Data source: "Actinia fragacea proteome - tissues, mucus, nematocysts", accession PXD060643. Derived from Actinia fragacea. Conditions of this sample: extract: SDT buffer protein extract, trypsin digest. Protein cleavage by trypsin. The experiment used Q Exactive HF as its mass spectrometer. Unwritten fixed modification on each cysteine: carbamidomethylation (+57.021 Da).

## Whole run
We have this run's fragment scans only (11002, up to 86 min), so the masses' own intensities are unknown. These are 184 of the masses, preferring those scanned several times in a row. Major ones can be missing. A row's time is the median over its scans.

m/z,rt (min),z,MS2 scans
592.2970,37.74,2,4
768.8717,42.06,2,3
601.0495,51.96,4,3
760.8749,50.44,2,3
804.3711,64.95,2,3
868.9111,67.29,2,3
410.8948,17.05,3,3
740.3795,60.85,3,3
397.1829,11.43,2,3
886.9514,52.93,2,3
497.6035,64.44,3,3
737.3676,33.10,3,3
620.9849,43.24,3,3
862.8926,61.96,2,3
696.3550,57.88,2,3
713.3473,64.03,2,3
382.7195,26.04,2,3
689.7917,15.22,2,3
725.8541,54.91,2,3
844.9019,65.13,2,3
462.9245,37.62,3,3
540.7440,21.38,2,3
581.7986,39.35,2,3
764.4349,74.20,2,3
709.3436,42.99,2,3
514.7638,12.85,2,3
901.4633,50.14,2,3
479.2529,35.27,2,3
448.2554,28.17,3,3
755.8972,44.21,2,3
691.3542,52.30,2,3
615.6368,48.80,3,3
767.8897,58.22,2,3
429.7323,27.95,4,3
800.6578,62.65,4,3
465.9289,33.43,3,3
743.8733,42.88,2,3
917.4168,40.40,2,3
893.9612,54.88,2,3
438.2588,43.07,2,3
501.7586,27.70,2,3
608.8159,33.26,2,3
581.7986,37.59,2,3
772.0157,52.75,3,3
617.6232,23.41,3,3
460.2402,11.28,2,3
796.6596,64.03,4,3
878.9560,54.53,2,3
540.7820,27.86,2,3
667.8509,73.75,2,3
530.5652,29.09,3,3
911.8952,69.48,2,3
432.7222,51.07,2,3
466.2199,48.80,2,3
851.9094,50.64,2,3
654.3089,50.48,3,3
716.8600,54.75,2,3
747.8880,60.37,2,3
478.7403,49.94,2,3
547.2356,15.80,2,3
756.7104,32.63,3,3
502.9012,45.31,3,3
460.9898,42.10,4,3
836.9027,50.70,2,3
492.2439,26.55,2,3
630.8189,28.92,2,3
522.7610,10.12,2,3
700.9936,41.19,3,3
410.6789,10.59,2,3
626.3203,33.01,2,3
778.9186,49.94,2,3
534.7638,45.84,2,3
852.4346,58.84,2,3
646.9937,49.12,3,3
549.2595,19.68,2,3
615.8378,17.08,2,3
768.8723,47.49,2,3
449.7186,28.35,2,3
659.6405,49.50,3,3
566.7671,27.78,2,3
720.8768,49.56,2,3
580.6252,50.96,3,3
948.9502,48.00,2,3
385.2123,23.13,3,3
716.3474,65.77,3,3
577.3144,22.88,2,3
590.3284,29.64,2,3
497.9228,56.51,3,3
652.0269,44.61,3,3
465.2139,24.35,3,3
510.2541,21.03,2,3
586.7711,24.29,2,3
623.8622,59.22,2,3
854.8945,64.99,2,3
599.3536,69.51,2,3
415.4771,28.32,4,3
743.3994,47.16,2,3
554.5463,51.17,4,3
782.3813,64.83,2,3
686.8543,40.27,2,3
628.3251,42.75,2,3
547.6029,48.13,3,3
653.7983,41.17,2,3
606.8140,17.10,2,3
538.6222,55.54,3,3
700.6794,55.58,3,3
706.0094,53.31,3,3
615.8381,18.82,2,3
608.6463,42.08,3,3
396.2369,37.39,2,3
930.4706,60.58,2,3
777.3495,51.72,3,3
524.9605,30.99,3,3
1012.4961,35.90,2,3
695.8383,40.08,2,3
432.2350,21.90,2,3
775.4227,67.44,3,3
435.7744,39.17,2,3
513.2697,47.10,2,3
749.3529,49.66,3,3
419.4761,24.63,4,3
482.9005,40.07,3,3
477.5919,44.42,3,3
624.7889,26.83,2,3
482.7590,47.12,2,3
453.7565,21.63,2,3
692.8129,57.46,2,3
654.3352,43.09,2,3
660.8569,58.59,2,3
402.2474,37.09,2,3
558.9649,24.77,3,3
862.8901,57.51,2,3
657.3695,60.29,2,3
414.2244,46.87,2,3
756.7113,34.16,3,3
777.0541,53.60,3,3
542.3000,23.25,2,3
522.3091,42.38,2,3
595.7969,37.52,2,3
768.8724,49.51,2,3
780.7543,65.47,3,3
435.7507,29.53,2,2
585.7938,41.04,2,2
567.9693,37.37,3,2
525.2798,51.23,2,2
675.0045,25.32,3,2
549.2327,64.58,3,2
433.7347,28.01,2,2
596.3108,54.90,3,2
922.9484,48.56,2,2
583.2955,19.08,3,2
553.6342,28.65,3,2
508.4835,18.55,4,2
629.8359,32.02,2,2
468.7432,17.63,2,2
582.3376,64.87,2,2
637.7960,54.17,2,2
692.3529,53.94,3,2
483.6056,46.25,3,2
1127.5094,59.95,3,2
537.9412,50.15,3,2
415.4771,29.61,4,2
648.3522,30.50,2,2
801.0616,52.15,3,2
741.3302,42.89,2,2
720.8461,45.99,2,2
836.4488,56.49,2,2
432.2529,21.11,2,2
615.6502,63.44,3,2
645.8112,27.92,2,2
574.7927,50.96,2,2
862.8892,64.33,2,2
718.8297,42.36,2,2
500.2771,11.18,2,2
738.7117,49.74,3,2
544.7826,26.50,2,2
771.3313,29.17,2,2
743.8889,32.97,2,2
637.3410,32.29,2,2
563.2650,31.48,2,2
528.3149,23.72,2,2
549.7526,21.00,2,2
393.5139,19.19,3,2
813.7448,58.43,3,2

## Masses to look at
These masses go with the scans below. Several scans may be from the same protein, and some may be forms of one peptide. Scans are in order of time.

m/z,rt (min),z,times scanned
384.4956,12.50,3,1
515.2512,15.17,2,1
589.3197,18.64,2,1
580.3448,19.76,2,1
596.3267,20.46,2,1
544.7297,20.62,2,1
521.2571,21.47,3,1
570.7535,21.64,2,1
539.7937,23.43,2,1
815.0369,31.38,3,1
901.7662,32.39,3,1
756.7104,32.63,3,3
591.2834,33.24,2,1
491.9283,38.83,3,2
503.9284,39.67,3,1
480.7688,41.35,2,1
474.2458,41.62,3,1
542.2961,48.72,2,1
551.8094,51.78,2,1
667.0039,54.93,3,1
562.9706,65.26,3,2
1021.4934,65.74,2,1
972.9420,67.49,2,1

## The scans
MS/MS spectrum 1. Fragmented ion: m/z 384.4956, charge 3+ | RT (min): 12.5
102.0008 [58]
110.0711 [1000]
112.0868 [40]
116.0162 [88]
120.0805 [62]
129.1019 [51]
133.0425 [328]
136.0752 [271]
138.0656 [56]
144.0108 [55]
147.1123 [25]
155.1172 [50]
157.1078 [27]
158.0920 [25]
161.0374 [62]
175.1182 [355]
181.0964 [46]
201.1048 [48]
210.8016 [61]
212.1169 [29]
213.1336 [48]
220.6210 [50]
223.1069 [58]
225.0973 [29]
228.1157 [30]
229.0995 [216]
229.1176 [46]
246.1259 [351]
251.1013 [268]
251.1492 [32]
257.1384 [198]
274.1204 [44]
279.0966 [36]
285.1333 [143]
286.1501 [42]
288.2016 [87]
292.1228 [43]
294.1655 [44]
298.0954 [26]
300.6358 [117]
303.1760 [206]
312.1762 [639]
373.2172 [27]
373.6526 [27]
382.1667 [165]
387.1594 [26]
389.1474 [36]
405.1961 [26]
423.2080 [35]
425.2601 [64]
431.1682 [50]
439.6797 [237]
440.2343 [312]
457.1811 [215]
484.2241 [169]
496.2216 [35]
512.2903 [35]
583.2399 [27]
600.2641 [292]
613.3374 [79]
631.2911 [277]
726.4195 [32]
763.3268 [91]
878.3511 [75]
Matched peaks: nothing assigned
Plausible peptides: no confident match

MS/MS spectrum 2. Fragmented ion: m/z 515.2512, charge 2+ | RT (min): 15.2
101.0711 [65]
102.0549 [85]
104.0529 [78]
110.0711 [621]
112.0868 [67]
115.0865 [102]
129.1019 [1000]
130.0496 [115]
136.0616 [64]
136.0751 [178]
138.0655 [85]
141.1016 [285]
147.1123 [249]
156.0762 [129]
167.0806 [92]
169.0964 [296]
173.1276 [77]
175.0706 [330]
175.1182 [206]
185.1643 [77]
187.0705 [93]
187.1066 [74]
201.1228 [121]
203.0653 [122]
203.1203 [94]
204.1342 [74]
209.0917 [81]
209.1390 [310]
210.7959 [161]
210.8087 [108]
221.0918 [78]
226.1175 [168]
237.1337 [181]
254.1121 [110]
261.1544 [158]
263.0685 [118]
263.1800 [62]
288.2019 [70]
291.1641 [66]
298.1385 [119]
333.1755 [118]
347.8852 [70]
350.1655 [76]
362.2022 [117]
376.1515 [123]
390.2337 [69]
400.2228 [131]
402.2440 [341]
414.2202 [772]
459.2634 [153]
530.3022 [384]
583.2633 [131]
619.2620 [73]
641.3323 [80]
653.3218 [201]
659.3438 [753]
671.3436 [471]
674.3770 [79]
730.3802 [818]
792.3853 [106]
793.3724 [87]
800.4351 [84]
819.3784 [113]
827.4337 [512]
Matched peaks: [(175.1182, "y1 +R"), (288.2019, "y2 +L"), (402.2440, "y4 +GG"), (530.3022, "y5 +Q"), (659.3438, "y6 +E"), (730.3802, "y7 +A"), (827.4337, "y8 +P"), (414.2202, "y8(2+)"), (203.0653, "b2 +DS"), (641.3323, "y6-H2O"), (175.0706, "a2"), (298.1385, "internal PAE"), (101.0711, "Q immonium"), (102.0549, "E immonium"), (112.0868, "R-NH3 immonium")]
Plausible peptides:
* DSPAEQGGLR	0.99
From: Na(+)/H(+) exchange regulatory cofactor NHE-RF1-like (LOC116300885, A0A6P8IG82, Actinia tenebrosa)

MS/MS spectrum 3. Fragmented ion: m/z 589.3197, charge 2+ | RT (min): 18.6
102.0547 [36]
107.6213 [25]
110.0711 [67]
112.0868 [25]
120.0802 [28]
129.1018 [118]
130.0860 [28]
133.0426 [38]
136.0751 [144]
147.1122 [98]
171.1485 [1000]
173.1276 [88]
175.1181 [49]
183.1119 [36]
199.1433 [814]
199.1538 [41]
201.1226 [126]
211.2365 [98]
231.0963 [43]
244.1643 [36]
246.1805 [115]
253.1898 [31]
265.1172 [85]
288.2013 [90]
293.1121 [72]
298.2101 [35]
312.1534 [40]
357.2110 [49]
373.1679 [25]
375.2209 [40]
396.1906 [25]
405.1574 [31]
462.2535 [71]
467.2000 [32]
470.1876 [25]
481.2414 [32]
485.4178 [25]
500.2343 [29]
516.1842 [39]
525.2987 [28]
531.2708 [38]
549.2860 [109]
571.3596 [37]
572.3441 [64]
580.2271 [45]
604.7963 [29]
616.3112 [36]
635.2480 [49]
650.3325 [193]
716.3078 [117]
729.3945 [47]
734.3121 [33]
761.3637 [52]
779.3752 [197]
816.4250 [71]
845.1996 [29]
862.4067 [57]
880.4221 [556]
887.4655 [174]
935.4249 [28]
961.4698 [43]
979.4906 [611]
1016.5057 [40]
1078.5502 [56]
Matched peaks: [(147.1122, "y1 +K"), (246.1805, "y2 +V"), (375.2209, "y3 +E"), (462.2535, "y4 +S"), (549.2860, "y5 +S"), (650.3325, "y6 +T"), (779.3752, "y7 +E"), (880.4221, "y8 +T"), (979.4906, "y9 +V"), (1078.5502, "y10 +V"), (199.1433, "b2 +VV"), (298.2101, "b3 +V"), (129.1018, "y1-H2O"), (130.0860, "y1-NH3"), (357.2110, "y3-H2O"), (531.2708, "y5-H2O"), (761.3637, "y7-H2O"), (862.4067, "y8-H2O"), (481.2414, "y9-H2O(2+)"), (171.1485, "a2"), (173.1276, "internal VT-CO"), (183.1119, "internal VT-H2O"), (201.1226, "internal VT"), (231.0963, "internal TE"), (405.1574, "internal ETSS"), (102.0547, "E immonium")]
Plausible peptides:
* VVVTETSSEVK	0.99
From: Glutamic acid-rich protein-like (LOC116293607, A0A6P8HPD5, Actinia tenebrosa)
Looks chimeric with: YEASLQNAQR, 2+, precursor 590.29. Ions: y1 175.1181, b2 293.1121, y5 616.3112, y6 729.3945, y7 816.4250, y8 887.4655, y9 1016.5057

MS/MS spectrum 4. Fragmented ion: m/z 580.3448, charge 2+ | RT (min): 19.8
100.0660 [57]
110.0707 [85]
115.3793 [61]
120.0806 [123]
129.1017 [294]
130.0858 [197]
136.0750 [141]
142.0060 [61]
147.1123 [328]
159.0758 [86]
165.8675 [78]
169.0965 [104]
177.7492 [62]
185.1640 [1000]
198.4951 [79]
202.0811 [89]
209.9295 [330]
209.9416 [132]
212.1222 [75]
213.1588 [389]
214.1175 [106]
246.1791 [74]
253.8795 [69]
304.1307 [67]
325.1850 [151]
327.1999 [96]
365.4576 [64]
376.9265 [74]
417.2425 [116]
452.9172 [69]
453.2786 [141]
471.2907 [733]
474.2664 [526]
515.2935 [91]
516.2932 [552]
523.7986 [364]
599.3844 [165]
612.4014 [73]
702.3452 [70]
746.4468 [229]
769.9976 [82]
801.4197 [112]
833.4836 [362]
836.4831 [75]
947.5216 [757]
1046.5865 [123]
Matched peaks: [(147.1123, "y1 +K"), (246.1791, "y2 +V"), (471.2907, "y5 +PGA"), (599.3844, "y6 +K"), (746.4468, "y7 +F"), (833.4836, "y8 +S"), (417.2425, "y8(2+)"), (947.5216, "y9 +N"), (474.2664, "y9(2+)"), (1046.5865, "y10 +V"), (523.7986, "y10(2+)"), (213.1588, "b2 +IV"), (327.1999, "b3 +N"), (129.1017, "y1-H2O"), (130.0858, "y1-NH3"), (515.2935, "y10-NH3(2+)"), (185.1640, "a2"), (202.0811, "internal NS"), (214.1175, "internal VN"), (325.1850, "internal PGAV"), (120.0806, "F immonium")]
Plausible peptides:
* IVNSFKPGAVK	0.99
From: Myophilin-like isoform X1 (LOC116302598, A0A6P8IMJ4, Actinia tenebrosa)

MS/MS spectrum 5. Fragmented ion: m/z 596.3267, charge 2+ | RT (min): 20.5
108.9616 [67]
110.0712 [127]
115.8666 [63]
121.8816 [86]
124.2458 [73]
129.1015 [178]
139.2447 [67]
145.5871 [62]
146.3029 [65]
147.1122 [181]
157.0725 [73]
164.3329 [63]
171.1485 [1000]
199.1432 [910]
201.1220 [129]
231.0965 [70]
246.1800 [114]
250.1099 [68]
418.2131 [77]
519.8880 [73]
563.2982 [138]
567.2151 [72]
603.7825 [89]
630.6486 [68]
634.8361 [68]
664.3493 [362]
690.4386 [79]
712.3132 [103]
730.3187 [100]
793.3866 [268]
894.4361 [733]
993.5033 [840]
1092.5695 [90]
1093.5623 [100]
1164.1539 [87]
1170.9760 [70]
Against scan 3, this peptide measures about 14.01 Da heavier. Recurring here: that scan's b2, y1 and y2. Shifted by that mass: that scan's y5 to 563.2982, y6 to 664.3493, y7 to 793.3866, y8 to 894.4361, y9 to 993.5033.
Matched peaks: [(147.1122, "y1 +K"), (246.1800, "y2 +V"), (563.2982, "y5 +SSE(+14.02)"), (664.3493, "y6 +T"), (793.3866, "y7 +E"), (894.4361, "y8 +T"), (993.5033, "y9 +V"), (1092.5695, "y10 +V"), (199.1432, "b2 +VV"), (129.1015, "y1-H2O"), (171.1485, "a2"), (201.1220, "internal VT"), (231.0965, "internal TE")]
Plausible peptides:
* VVVTETSSE(+14.02)VK	0.85
From: Glutamic acid-rich protein-like (LOC116293607, A0A6P8HPD5, Actinia tenebrosa)

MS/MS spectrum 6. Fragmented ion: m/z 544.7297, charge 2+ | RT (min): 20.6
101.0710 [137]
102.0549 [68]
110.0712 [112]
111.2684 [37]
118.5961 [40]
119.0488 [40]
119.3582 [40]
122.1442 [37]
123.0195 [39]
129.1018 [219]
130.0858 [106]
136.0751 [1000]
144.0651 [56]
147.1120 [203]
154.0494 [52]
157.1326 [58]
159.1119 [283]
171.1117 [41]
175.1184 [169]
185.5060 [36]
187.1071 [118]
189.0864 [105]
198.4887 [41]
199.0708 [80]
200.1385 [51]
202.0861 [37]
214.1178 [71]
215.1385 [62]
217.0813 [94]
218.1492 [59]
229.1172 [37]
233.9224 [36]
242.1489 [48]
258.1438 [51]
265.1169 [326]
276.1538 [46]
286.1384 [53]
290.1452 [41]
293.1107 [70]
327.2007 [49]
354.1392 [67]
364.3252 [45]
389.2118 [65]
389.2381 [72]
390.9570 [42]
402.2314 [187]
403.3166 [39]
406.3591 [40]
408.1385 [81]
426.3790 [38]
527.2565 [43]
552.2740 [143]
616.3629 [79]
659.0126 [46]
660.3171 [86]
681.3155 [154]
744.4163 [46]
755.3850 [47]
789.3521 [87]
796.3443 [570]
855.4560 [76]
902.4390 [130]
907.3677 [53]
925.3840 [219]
Matched peaks: [(175.1184, "y1 +R"), (290.1452, "y2 +D"), (389.2118, "y3 +V"), (552.2740, "y4 +Y"), (681.3155, "y5 +E"), (796.3443, "y6 +D"), (925.3840, "y7 +E"), (293.1107, "b2 +YE"), (408.1385, "b3 +D"), (907.3677, "y7-H2O"), (265.1169, "a2"), (102.0549, "E immonium"), (136.0751, "Y immonium")]
Plausible peptides:
* YEDEYVDR	0.98
From: Propionyl-CoA carboxylase beta chain, mitochondrial (LOC116286817, A0A6P8H929, Actinia tenebrosa)

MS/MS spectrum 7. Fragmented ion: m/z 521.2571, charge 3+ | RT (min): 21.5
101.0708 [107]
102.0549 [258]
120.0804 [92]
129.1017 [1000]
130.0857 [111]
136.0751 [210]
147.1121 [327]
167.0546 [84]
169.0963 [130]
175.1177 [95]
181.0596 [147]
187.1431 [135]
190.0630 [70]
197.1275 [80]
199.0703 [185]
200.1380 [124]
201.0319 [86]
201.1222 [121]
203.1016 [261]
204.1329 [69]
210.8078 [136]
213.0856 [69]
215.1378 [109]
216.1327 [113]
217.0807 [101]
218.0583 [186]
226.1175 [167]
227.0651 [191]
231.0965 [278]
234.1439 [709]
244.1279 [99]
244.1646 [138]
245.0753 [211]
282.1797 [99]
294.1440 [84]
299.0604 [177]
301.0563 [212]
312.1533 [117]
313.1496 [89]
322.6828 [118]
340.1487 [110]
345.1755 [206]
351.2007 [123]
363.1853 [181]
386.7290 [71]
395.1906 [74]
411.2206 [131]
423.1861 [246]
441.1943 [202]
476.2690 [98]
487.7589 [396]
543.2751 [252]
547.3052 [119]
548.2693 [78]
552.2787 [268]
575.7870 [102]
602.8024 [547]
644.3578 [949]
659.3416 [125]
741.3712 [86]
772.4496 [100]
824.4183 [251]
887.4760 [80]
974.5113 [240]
Matched peaks: [(147.1121, "y1 +K"), (234.1439, "y2 +S"), (363.1853, "y3 +E"), (476.2690, "y4 +I"), (547.3052, "y5 +A"), (644.3578, "y6 +P"), (322.6828, "y6(2+)"), (772.4496, "y7 +K"), (386.7290, "y7(2+)"), (887.4760, "y8 +D"), (974.5113, "y9 +S"), (487.7589, "y9(2+)"), (552.2787, "y10(2+) +E"), (602.8024, "y11(2+) +T"), (659.3416, "y12(2+) +L"), (245.0753, "b2 +ED"), (129.1017, "y1-H2O"), (130.0857, "y1-NH3"), (216.1327, "y2-H2O"), (345.1755, "y3-H2O"), (543.2751, "y10-H2O(2+)"), (227.0651, "b2-H2O"), (340.1487, "b3-H2O"), (441.1943, "b4-H2O"), (102.0549, "a1"), (217.0807, "a2"), (169.0963, "internal PA"), (187.1431, "internal LT-CO"), (197.1275, "internal LT-H2O"), (203.1016, "internal TE-CO"), (213.0856, "internal TE-H2O"), (215.1378, "internal LT"), (231.0965, "internal TE"), (244.1279, "internal DK"), (282.1797, "internal PAI"), (411.2206, "internal PAIE")]
Plausible peptides:
* EDLTESDKPAIESK	0.99
From: Glutamic acid-rich protein-like (LOC116293607, A0A6P8HPD5, Actinia tenebrosa)

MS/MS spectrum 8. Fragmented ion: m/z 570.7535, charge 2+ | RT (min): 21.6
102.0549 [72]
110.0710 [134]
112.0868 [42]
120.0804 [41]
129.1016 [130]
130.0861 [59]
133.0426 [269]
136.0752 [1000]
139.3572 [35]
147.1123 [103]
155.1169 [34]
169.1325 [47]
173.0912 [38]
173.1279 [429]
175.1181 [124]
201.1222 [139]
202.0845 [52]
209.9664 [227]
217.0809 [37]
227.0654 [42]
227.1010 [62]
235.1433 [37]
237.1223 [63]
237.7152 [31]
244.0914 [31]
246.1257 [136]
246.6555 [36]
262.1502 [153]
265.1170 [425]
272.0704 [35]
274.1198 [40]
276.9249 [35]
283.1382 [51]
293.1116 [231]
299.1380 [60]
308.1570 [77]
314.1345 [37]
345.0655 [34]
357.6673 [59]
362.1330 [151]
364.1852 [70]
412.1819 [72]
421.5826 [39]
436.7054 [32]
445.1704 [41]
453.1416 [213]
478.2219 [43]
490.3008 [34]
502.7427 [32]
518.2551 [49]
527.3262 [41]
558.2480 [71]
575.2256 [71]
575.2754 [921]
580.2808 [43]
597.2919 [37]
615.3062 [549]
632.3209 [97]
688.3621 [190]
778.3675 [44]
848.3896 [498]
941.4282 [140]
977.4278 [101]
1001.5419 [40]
Matched peaks: [(175.1181, "y1 +R"), (262.1502, "y2 +S"), (478.2219, "y4 +SE"), (575.2754, "y5 +P"), (688.3621, "y6 +L"), (848.3896, "y7 +C"), (977.4278, "y8 +E"), (293.1116, "b2 +YE"), (453.1416, "b3 +C"), (558.2480, "y5-NH3"), (265.1170, "a2"), (217.0809, "internal SE"), (246.1257, "internal CL-CO"), (274.1198, "internal CL"), (314.1345, "internal PSE"), (102.0549, "E immonium"), (112.0868, "R-NH3 immonium"), (133.0426, "C(cam) immonium"), (136.0752, "Y immonium")]
Plausible peptides:
* YECLPSESR	0.99
From: Collagen alpha-1(XV) chain-like (LOC116299675, A0A6P8IAL6, Actinia tenebrosa)

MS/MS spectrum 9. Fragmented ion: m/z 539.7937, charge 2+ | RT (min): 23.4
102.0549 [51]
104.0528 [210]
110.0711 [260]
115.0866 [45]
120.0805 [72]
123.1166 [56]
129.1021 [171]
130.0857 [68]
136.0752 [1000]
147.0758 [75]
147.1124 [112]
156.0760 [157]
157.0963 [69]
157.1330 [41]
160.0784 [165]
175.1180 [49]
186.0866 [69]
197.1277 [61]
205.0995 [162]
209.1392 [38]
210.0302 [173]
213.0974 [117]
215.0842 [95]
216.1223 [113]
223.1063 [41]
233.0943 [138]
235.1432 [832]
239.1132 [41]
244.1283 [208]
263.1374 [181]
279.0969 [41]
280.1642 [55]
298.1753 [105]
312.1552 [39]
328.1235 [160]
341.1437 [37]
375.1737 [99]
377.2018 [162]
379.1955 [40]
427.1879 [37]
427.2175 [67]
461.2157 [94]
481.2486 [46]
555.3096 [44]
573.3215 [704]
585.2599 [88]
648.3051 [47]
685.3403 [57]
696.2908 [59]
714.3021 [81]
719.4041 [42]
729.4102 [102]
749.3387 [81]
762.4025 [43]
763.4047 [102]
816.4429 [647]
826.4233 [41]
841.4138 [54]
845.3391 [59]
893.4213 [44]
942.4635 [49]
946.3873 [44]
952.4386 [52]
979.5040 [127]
Matched peaks: [(147.1124, "y1 +K"), (377.2018, "y3 +TE"), (573.3215, "y5 +PV"), (729.4102, "y7 +GV"), (816.4429, "y8 +S"), (979.5040, "y9 +Y"), (263.1374, "b2 +VY"), (129.1021, "y1-H2O"), (130.0857, "y1-NH3"), (555.3096, "y5-H2O"), (481.2486, "y9-H2O(2+)"), (235.1432, "a2"), (157.0963, "internal GV"), (197.1277, "internal VP"), (244.1283, "internal SGV"), (280.1642, "internal PVT-H2O"), (298.1753, "internal PVT"), (427.2175, "internal PVTE"), (102.0549, "E immonium"), (136.0752, "Y immonium")]
Plausible peptides:
* VYSGVPVTEK	0.90
From: Glutamic acid-rich protein-like (LOC116293607, A0A6P8HPD5, Actinia tenebrosa)

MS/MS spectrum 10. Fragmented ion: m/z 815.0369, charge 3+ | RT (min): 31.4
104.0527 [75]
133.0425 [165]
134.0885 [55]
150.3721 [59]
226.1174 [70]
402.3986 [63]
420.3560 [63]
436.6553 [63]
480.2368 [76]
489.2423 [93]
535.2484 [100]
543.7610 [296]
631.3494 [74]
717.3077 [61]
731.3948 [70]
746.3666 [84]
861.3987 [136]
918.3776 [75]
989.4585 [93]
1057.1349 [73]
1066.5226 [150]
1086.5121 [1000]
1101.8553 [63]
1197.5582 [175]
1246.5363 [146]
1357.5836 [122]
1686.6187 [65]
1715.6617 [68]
Matched peaks: [(631.3494, "y5"), (746.3666, "y6 +D"), (861.3987, "y7 +D"), (989.4585, "y8 +Q"), (1086.5121, "y9 +P"), (543.7610, "y9(2+)"), (1246.5363, "y10 +C"), (1066.5226, "b11"), (1197.5582, "b12 +M"), (1357.5836, "b13 +C"), (535.2484, "y9-NH3(2+)"), (489.2423, "b10-H2O(2+)"), (226.1174, "internal PQ"), (104.0527, "M immonium"), (133.0425, "C(cam) immonium")]
Plausible peptides:
* NGVQHGLSTTAMCPQDDQNTIR	0.90
From: Collagen alpha-1(XV) chain-like (LOC116299675, A0A6P8IAL6, Actinia tenebrosa)

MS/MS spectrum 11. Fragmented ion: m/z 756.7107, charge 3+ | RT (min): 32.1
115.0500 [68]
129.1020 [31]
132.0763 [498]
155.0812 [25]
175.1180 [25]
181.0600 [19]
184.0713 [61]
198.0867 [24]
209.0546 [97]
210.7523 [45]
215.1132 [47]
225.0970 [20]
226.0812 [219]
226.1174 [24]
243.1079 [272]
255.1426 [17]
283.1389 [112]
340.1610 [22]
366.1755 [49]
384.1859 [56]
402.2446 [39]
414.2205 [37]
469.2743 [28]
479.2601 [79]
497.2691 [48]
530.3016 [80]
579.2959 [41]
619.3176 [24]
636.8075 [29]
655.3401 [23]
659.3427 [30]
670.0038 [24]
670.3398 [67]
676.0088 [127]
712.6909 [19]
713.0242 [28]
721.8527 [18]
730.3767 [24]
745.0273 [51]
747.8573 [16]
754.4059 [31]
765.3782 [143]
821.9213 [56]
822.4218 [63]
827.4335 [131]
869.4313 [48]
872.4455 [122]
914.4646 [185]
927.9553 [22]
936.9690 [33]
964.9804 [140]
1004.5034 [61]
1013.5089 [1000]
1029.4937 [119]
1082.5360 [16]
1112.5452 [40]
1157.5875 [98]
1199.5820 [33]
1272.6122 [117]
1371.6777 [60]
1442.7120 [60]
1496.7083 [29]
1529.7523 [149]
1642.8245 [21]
Relative to scan 2, this peptide measures about 1238.62 Da heavier. Shared peaks include scan 2's y1, y4, y5, y6, y7, y8 and y8(2+).
Matched peaks: [(175.1180, "y1 +R"), (402.2446, "y4 +GGL"), (530.3016, "y5 +Q"), (659.3427, "y6 +E"), (730.3767, "y7 +A"), (827.4335, "y8 +P"), (414.2205, "y8(2+)"), (914.4646, "y9 +S"), (1029.4937, "y10 +D"), (1157.5875, "y11 +K"), (579.2959, "y11(2+)"), (1272.6122, "y12 +D"), (636.8075, "y12(2+)"), (1371.6777, "y13 +V"), (1442.7120, "y14 +A"), (1529.7523, "y15 +S"), (765.3782, "y15(2+)"), (1642.8245, "y16 +I"), (821.9213, "y16(2+)"), (872.4455, "y17(2+) +T"), (964.9804, "y19(2+) +GQ"), (1013.5089, "y20(2+) +P"), (676.0088, "y20(3+)"), (243.1079, "b2 +NQ"), (340.1610, "b3 +P"), (927.9553, "y18-NH3(2+)"), (1004.5034, "y20-H2O(2+)"), (225.0970, "b2-H2O"), (226.0812, "b2-NH3"), (215.1132, "a2"), (115.0500, "internal GG"), (155.0812, "internal PG"), (226.1174, "internal QP"), (283.1389, "internal QPG"), (384.1859, "internal PGQT"), (497.2691, "internal PGQTI"), (822.4218, "y16(2+) 13C")]
Plausible peptides:
* NQPGQTISAVDKDSPAEQGGLR	0.99
From: Na(+)/H(+) exchange regulatory cofactor NHE-RF1-like (LOC116300885, A0A6P8IG82, Actinia tenebrosa)

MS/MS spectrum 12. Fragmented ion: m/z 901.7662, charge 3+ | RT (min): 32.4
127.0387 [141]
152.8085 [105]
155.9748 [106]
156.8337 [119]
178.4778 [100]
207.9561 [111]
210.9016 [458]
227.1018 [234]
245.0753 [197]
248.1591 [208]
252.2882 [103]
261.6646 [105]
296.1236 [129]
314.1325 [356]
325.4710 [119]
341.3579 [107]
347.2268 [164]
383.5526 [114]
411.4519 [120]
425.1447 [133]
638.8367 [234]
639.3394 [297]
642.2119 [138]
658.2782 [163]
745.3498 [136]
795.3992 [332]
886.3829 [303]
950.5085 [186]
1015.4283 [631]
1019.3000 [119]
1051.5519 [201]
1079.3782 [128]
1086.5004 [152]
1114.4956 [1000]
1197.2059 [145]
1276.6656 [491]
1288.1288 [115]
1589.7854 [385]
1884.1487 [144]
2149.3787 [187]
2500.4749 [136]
Matched peaks: [(248.1591, "y2 +TK"), (347.2268, "y3 +V"), (950.5085, "y9"), (1051.5519, "y10 +T"), (1276.6656, "y13 +PGA"), (638.8367, "y13(2+)"), (1589.7854, "y16 +PES"), (795.3992, "y16(2+)"), (658.2782, "b7"), (886.3829, "b9 +ID"), (1015.4283, "b10 +E"), (1114.4956, "b11 +V"), (1086.5004, "a11"), (227.1018, "internal PE"), (245.0753, "internal DE"), (296.1236, "internal PES-H2O"), (314.1325, "internal PES"), (639.3394, "y13(2+) 13C")]
Plausible peptides:
* HSASTSSIDEVPESPGATSQSTTVVTK	0.90
From: Glutamic acid-rich protein-like (LOC116293607, A0A6P8HPD5, Actinia tenebrosa)

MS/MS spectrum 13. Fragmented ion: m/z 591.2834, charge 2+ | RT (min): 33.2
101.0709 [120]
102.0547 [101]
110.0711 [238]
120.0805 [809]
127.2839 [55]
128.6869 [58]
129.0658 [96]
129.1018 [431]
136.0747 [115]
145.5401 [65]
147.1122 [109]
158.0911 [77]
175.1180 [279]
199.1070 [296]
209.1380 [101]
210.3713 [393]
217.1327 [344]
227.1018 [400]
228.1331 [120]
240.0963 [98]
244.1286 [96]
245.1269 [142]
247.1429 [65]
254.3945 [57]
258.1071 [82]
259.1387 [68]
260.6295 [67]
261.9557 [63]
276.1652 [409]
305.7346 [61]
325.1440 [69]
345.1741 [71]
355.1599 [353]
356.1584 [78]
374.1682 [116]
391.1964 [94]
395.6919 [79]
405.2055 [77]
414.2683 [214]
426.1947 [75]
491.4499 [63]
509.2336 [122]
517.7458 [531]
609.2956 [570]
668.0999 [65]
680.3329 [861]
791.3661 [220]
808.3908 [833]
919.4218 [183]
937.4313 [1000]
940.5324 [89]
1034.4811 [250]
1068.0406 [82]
Matched peaks: [(175.1180, "y1 +R"), (276.1652, "y2 +T"), (405.2055, "y3 +E"), (609.2956, "y5 +GF"), (680.3329, "y6 +A"), (808.3908, "y7 +Q"), (937.4313, "y8 +E"), (1034.4811, "y9 +P"), (517.7458, "y9(2+)"), (245.1269, "b2 +FP"), (374.1682, "b3 +E"), (158.0911, "y1-NH3"), (259.1387, "y2-NH3"), (791.3661, "y7-NH3"), (395.6919, "y7-H2O(2+)"), (919.4218, "y8-H2O"), (509.2336, "y9-NH3(2+)"), (356.1584, "b3-H2O"), (217.1327, "a2"), (129.0658, "internal AG"), (199.1070, "internal PE-CO"), (227.1018, "internal PE"), (240.0963, "internal EQ-H2O"), (258.1071, "internal EQ"), (355.1599, "internal PEQ"), (426.1947, "internal PEQA"), (101.0709, "Q immonium"), (102.0547, "E immonium"), (120.0805, "F immonium")]
Plausible peptides:
* FPEQAGFETR	0.99
From: Glutamic acid-rich protein-like (LOC116293607, A0A6P8HPD5, Actinia tenebrosa)

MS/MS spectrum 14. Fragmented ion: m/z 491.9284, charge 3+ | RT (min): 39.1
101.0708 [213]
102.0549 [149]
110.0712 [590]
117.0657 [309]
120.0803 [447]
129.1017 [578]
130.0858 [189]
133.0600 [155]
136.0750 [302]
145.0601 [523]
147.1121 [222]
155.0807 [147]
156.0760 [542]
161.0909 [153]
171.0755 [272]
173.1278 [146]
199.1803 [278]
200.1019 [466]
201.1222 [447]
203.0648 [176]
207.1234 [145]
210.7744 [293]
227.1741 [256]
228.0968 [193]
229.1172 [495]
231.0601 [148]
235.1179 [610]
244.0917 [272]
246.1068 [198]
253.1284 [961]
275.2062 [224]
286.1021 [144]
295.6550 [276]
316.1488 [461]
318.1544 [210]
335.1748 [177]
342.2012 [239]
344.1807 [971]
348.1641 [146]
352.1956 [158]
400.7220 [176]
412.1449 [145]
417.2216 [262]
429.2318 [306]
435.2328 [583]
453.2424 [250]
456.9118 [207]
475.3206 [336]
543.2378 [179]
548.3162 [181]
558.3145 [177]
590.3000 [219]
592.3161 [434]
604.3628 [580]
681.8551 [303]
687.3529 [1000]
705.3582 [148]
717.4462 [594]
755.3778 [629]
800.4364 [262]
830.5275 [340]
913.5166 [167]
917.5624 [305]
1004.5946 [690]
Matched peaks: nothing assigned
Plausible peptides: unassigned

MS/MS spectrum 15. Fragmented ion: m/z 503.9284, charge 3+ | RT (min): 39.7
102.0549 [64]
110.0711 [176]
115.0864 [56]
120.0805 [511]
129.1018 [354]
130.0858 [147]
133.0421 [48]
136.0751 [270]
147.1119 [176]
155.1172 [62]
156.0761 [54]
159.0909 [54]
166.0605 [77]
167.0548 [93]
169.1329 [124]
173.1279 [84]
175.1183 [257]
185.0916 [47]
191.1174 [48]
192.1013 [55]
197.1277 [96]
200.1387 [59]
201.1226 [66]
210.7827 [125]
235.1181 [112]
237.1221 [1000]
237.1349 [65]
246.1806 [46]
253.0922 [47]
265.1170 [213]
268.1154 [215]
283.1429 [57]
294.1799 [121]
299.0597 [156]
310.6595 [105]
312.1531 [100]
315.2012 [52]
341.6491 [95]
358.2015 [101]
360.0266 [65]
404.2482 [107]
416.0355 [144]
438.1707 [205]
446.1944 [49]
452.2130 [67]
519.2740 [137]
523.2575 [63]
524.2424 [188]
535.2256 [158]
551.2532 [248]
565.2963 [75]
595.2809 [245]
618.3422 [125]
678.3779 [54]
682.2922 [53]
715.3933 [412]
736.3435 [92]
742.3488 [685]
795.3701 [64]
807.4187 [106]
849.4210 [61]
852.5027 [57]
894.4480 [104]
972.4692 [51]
Matched peaks: [(147.1119, "y1 +K"), (246.1806, "y2 +V"), (404.2482, "y4 +GT"), (519.2740, "y5 +D"), (618.3422, "y6 +V"), (715.3933, "y7 +P"), (358.2015, "y7(2+)"), (438.1707, "b4"), (551.2532, "b5 +I"), (795.3701, "b7 +PF"), (129.1018, "y1-H2O"), (130.0858, "y1-NH3"), (523.2575, "a5"), (312.1531, "internal PVD"), (110.0711, "H immonium"), (120.0805, "F immonium")]
Plausible peptides:
* ANHDIPFPVDGTVK	0.99
From: Hemicentin-1-like (LOC116297261, A0A6P8I0R0, Actinia tenebrosa)

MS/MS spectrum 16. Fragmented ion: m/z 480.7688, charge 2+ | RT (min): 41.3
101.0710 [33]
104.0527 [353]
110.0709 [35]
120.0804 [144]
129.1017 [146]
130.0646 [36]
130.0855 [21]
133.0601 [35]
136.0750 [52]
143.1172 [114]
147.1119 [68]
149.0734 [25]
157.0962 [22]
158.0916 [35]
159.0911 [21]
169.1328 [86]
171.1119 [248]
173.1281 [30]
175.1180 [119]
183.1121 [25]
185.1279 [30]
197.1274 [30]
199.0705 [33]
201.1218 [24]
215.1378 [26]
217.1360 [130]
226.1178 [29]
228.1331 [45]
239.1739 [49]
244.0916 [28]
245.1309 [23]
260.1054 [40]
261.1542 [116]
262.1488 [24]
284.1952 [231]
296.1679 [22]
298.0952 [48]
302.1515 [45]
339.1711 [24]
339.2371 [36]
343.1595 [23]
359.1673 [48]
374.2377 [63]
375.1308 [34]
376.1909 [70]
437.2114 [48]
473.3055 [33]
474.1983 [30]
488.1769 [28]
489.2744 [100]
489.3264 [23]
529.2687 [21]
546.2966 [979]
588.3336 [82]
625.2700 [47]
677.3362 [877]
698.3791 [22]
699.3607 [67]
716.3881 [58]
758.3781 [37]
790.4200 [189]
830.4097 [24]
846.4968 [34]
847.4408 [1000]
Matched peaks: [(175.1180, "y1 +R"), (262.1488, "y2 +S"), (376.1909, "y3 +N"), (489.2744, "y4 +L"), (546.2966, "y5 +G"), (677.3362, "y6 +M"), (339.1711, "y6(2+)"), (790.4200, "y7 +L"), (847.4408, "y8 +G"), (171.1119, "b2 +IG"), (284.1952, "b3 +L"), (158.0916, "y1-NH3"), (359.1673, "y3-NH3"), (529.2687, "y5-NH3"), (830.4097, "y8-NH3"), (143.1172, "a2"), (217.1360, "internal LM-CO"), (228.1331, "internal LN"), (245.1309, "internal LM"), (302.1515, "internal GLM"), (104.0527, "M immonium")]
Plausible peptides:
* IGLMGLNSR	0.99
From: Alanine--glyoxylate aminotransferase (LOC116300507, A0A6P8ICF4, Actinia tenebrosa)

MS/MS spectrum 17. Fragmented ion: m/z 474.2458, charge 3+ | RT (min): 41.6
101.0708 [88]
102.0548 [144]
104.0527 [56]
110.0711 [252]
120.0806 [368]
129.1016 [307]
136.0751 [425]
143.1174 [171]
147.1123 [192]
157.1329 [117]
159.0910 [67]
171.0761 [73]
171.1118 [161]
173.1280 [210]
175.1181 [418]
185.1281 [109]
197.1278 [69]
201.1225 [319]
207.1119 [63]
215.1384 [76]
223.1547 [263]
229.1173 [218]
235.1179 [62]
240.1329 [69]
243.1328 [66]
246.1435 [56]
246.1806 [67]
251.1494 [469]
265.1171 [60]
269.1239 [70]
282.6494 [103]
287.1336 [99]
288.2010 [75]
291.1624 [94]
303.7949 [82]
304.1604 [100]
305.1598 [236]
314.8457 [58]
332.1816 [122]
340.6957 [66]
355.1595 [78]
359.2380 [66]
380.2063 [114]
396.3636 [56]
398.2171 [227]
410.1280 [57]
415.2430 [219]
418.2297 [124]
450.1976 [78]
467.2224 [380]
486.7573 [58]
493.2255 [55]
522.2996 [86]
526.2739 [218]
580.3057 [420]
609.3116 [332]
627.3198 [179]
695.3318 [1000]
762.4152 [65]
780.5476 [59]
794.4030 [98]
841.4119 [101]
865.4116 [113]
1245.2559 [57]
Matched peaks: [(175.1181, "y1 +R"), (304.1604, "y2 +E"), (467.2224, "y3 +Y"), (580.3057, "y4 +L"), (695.3318, "y5 +D"), (794.4030, "y6 +V"), (251.1494, "b2 +HI"), (398.2171, "b3 +F"), (526.2739, "b4 +Q"), (627.3198, "b5 +T"), (841.4119, "b7 +VD"), (287.1336, "y2-NH3"), (450.1976, "y3-NH3"), (380.2063, "b3-H2O"), (609.3116, "b5-H2O"), (305.1598, "b5-H2O(2+)"), (223.1547, "a2"), (173.1280, "internal TV-CO"), (201.1225, "internal TV"), (229.1173, "internal DL"), (101.0708, "Q immonium"), (102.0548, "E immonium"), (110.0711, "H immonium"), (120.0806, "F immonium"), (136.0751, "Y immonium")]
Plausible peptides:
* HIFQTVDLYER	0.99
From: Myophilin-like isoform X1 (LOC116302598, A0A6P8IMJ4, Actinia tenebrosa)

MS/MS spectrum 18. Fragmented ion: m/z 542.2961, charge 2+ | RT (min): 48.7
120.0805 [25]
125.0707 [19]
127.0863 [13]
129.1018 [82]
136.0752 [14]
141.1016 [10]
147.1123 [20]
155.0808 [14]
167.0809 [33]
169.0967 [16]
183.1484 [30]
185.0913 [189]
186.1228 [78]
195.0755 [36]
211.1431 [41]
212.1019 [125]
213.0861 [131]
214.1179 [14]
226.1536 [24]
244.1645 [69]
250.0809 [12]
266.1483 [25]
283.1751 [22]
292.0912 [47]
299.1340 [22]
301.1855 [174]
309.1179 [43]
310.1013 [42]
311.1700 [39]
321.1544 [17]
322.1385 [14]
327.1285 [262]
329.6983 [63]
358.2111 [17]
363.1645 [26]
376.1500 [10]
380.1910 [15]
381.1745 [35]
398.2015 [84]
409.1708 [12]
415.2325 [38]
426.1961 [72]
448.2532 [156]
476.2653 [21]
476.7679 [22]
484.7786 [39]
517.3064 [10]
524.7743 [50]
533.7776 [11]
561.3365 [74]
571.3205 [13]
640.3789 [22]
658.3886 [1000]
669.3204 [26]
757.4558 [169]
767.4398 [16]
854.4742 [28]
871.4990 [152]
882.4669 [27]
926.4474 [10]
Matched peaks: [(147.1123, "y1 +K"), (244.1645, "y2 +P"), (301.1855, "y3 +G"), (448.2532, "y4 +F"), (561.3365, "y5 +L"), (658.3886, "y6 +P"), (329.6983, "y6(2+)"), (757.4558, "y7 +V"), (871.4990, "y8 +N"), (484.7786, "y9(2+) +P"), (213.0861, "b2 +DP"), (327.1285, "b3 +N"), (426.1961, "b4 +V"), (129.1018, "y1-H2O"), (226.1536, "y2-H2O"), (283.1751, "y3-H2O"), (854.4742, "y8-NH3"), (476.2653, "y9-NH3(2+)"), (195.0755, "b2-H2O"), (309.1179, "b3-H2O"), (310.1013, "b3-NH3"), (409.1708, "b4-NH3"), (185.0913, "a2"), (299.1340, "a3"), (398.2015, "a4"), (533.7776, "prec-NH3(2+)"), (127.0863, "internal GP-CO"), (155.0808, "internal GP"), (183.1484, "internal PL-CO"), (186.1228, "internal NV-CO"), (211.1431, "internal PL"), (212.1019, "internal PN"), (214.1179, "internal NV"), (311.1700, "internal PNV"), (358.2111, "internal PLF"), (415.2325, "internal PLFG"), (120.0805, "F immonium"), (476.7679, "y9-NH3(2+) 13C")]
Plausible peptides:
* DPNVPLFGPK	0.99
From: Myophilin-like isoform X1 (LOC116302598, A0A6P8IMJ4, Actinia tenebrosa)

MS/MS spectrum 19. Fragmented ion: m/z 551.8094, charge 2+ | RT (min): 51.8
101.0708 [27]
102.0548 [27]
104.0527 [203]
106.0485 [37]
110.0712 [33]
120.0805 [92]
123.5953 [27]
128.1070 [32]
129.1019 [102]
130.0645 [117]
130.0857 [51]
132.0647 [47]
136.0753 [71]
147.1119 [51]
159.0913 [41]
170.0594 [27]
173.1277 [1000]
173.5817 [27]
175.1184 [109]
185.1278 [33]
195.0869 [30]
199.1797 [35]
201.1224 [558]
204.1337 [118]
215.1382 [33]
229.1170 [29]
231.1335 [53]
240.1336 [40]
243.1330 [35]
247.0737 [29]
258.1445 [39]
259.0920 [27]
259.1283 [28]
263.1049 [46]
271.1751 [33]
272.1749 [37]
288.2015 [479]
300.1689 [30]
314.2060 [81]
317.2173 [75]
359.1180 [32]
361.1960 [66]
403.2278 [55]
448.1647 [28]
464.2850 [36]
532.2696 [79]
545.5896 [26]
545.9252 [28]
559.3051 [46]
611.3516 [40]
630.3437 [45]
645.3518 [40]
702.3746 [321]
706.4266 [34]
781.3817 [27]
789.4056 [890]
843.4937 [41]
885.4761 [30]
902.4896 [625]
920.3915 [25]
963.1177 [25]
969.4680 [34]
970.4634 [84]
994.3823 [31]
Matched peaks: [(175.1184, "y1 +R"), (288.2015, "y2 +I"), (403.2278, "y3 +D"), (532.2696, "y4 +E"), (645.3518, "y5 +I"), (702.3746, "y6 +G"), (789.4056, "y7 +S"), (902.4896, "y8 +I"), (201.1224, "b2 +SI"), (314.2060, "b3 +I"), (271.1751, "y2-NH3"), (173.1277, "a2"), (215.1382, "internal IE-CO"), (229.1170, "internal DI"), (240.1336, "internal ISG-H2O"), (243.1330, "internal IE"), (258.1445, "internal ISG"), (102.0548, "E immonium")]
Plausible peptides:
* SIISGIEDIR	0.99
From: Deleted in malignant brain tumors 1 protein-like (LOC116299620, A0A6P8IDD0, Actinia tenebrosa)

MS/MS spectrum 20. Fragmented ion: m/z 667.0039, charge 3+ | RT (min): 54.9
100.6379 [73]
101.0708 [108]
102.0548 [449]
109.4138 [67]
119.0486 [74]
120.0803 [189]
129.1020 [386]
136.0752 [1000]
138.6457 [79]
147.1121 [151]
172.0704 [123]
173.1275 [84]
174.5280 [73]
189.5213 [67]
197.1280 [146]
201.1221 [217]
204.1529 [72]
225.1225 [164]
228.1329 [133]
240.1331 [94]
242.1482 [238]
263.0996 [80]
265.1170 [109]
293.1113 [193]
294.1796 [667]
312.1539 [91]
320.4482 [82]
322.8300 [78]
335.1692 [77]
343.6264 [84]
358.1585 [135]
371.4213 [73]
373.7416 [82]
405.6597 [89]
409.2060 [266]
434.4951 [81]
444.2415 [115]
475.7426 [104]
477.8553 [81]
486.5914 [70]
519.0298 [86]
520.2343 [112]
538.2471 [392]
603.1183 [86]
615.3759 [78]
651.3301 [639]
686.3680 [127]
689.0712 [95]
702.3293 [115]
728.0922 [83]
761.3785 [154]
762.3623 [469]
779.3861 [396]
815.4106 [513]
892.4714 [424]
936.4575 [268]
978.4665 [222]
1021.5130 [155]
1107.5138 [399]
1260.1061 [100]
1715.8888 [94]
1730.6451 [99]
Matched peaks: nothing assigned
Plausible peptides: unassigned

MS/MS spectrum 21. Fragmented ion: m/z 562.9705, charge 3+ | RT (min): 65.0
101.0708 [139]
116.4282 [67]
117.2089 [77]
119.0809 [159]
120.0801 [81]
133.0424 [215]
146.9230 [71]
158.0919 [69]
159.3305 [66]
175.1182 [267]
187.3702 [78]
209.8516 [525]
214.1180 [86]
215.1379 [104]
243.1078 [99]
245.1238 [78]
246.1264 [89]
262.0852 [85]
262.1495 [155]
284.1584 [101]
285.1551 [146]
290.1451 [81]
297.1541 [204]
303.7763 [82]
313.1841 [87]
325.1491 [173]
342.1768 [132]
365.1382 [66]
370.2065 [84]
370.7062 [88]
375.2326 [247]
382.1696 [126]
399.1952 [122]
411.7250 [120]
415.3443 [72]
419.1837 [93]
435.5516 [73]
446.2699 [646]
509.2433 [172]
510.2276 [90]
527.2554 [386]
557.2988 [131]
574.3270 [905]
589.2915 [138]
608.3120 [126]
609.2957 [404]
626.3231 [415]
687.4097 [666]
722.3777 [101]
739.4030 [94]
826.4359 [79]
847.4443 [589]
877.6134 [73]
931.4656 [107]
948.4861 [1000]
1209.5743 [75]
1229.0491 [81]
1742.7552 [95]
Matched peaks: [(175.1182, "y1 +R"), (262.1495, "y2 +S"), (375.2326, "y3 +L"), (446.2699, "y4 +A"), (574.3270, "y5 +Q"), (687.4097, "y6 +L"), (847.4443, "y7 +C"), (948.4861, "y8 +T"), (243.1078, "b2 +QN"), (342.1768, "b3 +V"), (399.1952, "b4 +G"), (527.2554, "b5 +Q"), (626.3231, "b6 +V"), (739.4030, "b7 +I"), (158.0919, "y1-NH3"), (245.1238, "y2-NH3"), (931.4656, "y8-NH3"), (325.1491, "b3-NH3"), (382.1696, "b4-NH3"), (509.2433, "b5-H2O"), (510.2276, "b5-NH3"), (608.3120, "b6-H2O"), (609.2957, "b6-NH3"), (722.3777, "b7-NH3"), (101.0708, "a1"), (214.1180, "internal NV"), (215.1379, "internal IT"), (262.0852, "internal TC"), (285.1551, "internal VGQ"), (313.1841, "internal LQA"), (133.0424, "C(cam) immonium")]
Plausible peptides:
* QNVGQVITCLQALSR	0.99
From: Myophilin-like isoform X1 (LOC116302598, A0A6P8IMJ4, Actinia tenebrosa)

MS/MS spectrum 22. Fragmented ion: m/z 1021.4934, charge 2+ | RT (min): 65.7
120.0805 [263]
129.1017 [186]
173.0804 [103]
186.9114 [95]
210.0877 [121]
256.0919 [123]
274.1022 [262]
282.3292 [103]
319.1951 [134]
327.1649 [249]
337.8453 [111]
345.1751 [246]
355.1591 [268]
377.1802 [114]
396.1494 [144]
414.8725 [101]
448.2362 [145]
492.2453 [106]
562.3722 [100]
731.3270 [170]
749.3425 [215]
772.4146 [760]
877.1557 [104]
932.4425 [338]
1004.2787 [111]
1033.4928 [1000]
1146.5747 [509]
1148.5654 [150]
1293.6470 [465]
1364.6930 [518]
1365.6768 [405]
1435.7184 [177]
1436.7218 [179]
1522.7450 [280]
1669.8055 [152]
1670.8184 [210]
Matched peaks: [(319.1951, "y3 +TAK"), (448.2362, "y4 +E"), (772.4146, "y7 +PNL"), (932.4425, "y8 +C"), (1033.4928, "y9 +T"), (1146.5747, "y10 +I"), (1293.6470, "y11 +F"), (1364.6930, "y12 +A"), (1435.7184, "y13 +A"), (1522.7450, "y14 +S"), (1669.8055, "y15 +F"), (274.1022, "b3 +ESG"), (749.3425, "b8"), (129.1017, "y1-H2O"), (256.0919, "b3-H2O"), (355.1591, "b4-H2O"), (731.3270, "b8-H2O"), (377.1802, "internal FSAA"), (120.0805, "F immonium"), (1436.7218, "y13 13C"), (1670.8184, "y15 13C")]
Plausible peptides:
* ESGVFSAAFITCPNLETAK	0.90
From: Protein CutA homolog (LOC116297729, A0A6P8I2X6, Actinia tenebrosa)

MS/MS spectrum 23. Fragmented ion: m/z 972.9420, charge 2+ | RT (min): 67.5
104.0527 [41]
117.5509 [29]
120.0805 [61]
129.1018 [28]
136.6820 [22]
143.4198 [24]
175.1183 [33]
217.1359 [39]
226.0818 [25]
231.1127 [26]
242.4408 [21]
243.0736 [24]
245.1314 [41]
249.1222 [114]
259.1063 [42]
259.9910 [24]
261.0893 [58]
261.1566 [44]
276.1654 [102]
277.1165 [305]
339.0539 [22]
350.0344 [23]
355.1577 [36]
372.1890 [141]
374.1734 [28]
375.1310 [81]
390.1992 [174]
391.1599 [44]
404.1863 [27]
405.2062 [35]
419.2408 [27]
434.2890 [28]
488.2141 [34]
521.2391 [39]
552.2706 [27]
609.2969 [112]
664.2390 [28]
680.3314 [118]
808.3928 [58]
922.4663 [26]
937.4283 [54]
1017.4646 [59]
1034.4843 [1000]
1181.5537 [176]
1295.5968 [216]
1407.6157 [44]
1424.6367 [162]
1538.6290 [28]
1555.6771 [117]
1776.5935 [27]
Relative to scan 13, the neutral mass is about 763.32 Da heavier. Shared peaks include scan 13's y1, y2, y3, y5, y6, y7, y8 and y9.
Matched peaks: [(175.1183, "y1 +R"), (276.1654, "y2 +T"), (405.2062, "y3 +E"), (552.2706, "y4 +F"), (609.2969, "y5 +G"), (680.3314, "y6 +A"), (808.3928, "y7 +Q"), (937.4283, "y8 +E"), (1034.4843, "y9 +P"), (1181.5537, "y10 +F"), (1295.5968, "y11 +N"), (1424.6367, "y12 +E"), (1555.6771, "y13 +M"), (277.1165, "b2 +EF"), (390.1992, "b3 +L"), (521.2391, "b4 +M"), (1017.4646, "y9-NH3"), (1407.6157, "y12-NH3"), (259.1063, "b2-H2O"), (372.1890, "b3-H2O"), (249.1222, "a2"), (217.1359, "internal LM-CO"), (245.1314, "internal LM"), (261.0893, "internal ME"), (261.1566, "internal FL"), (355.1577, "internal PEQ"), (374.1734, "internal LME"), (375.1310, "internal MEN"), (391.1599, "internal ENF"), (488.2141, "internal LMEN"), (104.0527, "M immonium"), (120.0805, "F immonium")]
Plausible peptides:
* EFLMENFPEQAGFETR	0.99
From: Glutamic acid-rich protein-like (LOC116293607, A0A6P8HPD5, Actinia tenebrosa)

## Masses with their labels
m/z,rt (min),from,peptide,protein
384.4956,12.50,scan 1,no label,-
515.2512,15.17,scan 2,DSPAEQGGLR,Na(+)/H(+) exchange regulatory cofactor NHE-RF1-like (A0A6P8IG82)
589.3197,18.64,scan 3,VVVTETSSEVK,Glutamic acid-rich protein-like (A0A6P8HPD5)
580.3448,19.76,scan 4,IVNSFKPGAVK,Myophilin-like isoform X1 (A0A6P8IMJ4)
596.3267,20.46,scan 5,VVVTETSSE(+14.02)VK,Glutamic acid-rich protein-like (A0A6P8HPD5)
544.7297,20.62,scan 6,YEDEYVDR,"Propionyl-CoA carboxylase beta chain, mitochondrial (A0A6P8H929)"
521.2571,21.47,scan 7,EDLTESDKPAIESK,Glutamic acid-rich protein-like (A0A6P8HPD5)
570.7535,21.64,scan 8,YECLPSESR,Collagen alpha-1(XV) chain-like (A0A6P8IAL6)
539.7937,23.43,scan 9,VYSGVPVTEK,Glutamic acid-rich protein-like (A0A6P8HPD5)
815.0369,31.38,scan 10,NGVQHGLSTTAMCPQDDQNTIR,Collagen alpha-1(XV) chain-like (A0A6P8IAL6)
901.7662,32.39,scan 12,HSASTSSIDEVPESPGATSQSTTVVTK,Glutamic acid-rich protein-like (A0A6P8HPD5)
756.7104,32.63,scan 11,NQPGQTISAVDKDSPAEQGGLR,Na(+)/H(+) exchange regulatory cofactor NHE-RF1-like (A0A6P8IG82)
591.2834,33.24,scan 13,FPEQAGFETR,Glutamic acid-rich protein-like (A0A6P8HPD5)
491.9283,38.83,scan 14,no label,-
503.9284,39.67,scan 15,ANHDIPFPVDGTVK,Hemicentin-1-like (A0A6P8I0R0)
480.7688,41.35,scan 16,IGLMGLNSR,Alanine--glyoxylate aminotransferase (A0A6P8ICF4)
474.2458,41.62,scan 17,HIFQTVDLYER,Myophilin-like isoform X1 (A0A6P8IMJ4)
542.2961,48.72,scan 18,DPNVPLFGPK,Myophilin-like isoform X1 (A0A6P8IMJ4)
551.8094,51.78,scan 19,SIISGIEDIR,Deleted in malignant brain tumors 1 protein-like (A0A6P8IDD0)
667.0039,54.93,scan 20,no label,-
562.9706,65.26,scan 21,QNVGQVITCLQALSR,Myophilin-like isoform X1 (A0A6P8IMJ4)
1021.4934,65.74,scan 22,ESGVFSAAFITCPNLETAK,Protein CutA homolog (A0A6P8I2X6)
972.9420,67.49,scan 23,EFLMENFPEQAGFETR,Glutamic acid-rich protein-like (A0A6P8HPD5)

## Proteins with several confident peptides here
- Scans 2 and 11: 2 peptides of Na(+)/H(+) exchange regulatory cofactor NHE-RF1-like (LOC116300885, A0A6P8IG82, Actinia tenebrosa). These scans cover residues 31-52 of its 272 residues.
- Scans 3, 5, 7, 9, 12, 13 and 23: 6 peptides of Glutamic acid-rich protein-like (LOC116293607, A0A6P8HPD5, Actinia tenebrosa). These scans cover residues 41-67, 151-161, 168-181, 262-277 and 468-477 of its 693 residues.
- Scans 4, 17, 18 and 21: 4 peptides of Myophilin-like isoform X1 (LOC116302598, A0A6P8IMJ4, Actinia tenebrosa). These scans cover residues 68-78, 109-134 and 140-149 of its 171 residues.
- Scans 8 and 10: 2 peptides of Collagen alpha-1(XV) chain-like (LOC116299675, A0A6P8IAL6, Actinia tenebrosa). These scans cover residues 160-181 and 218-226 of its 231 residues.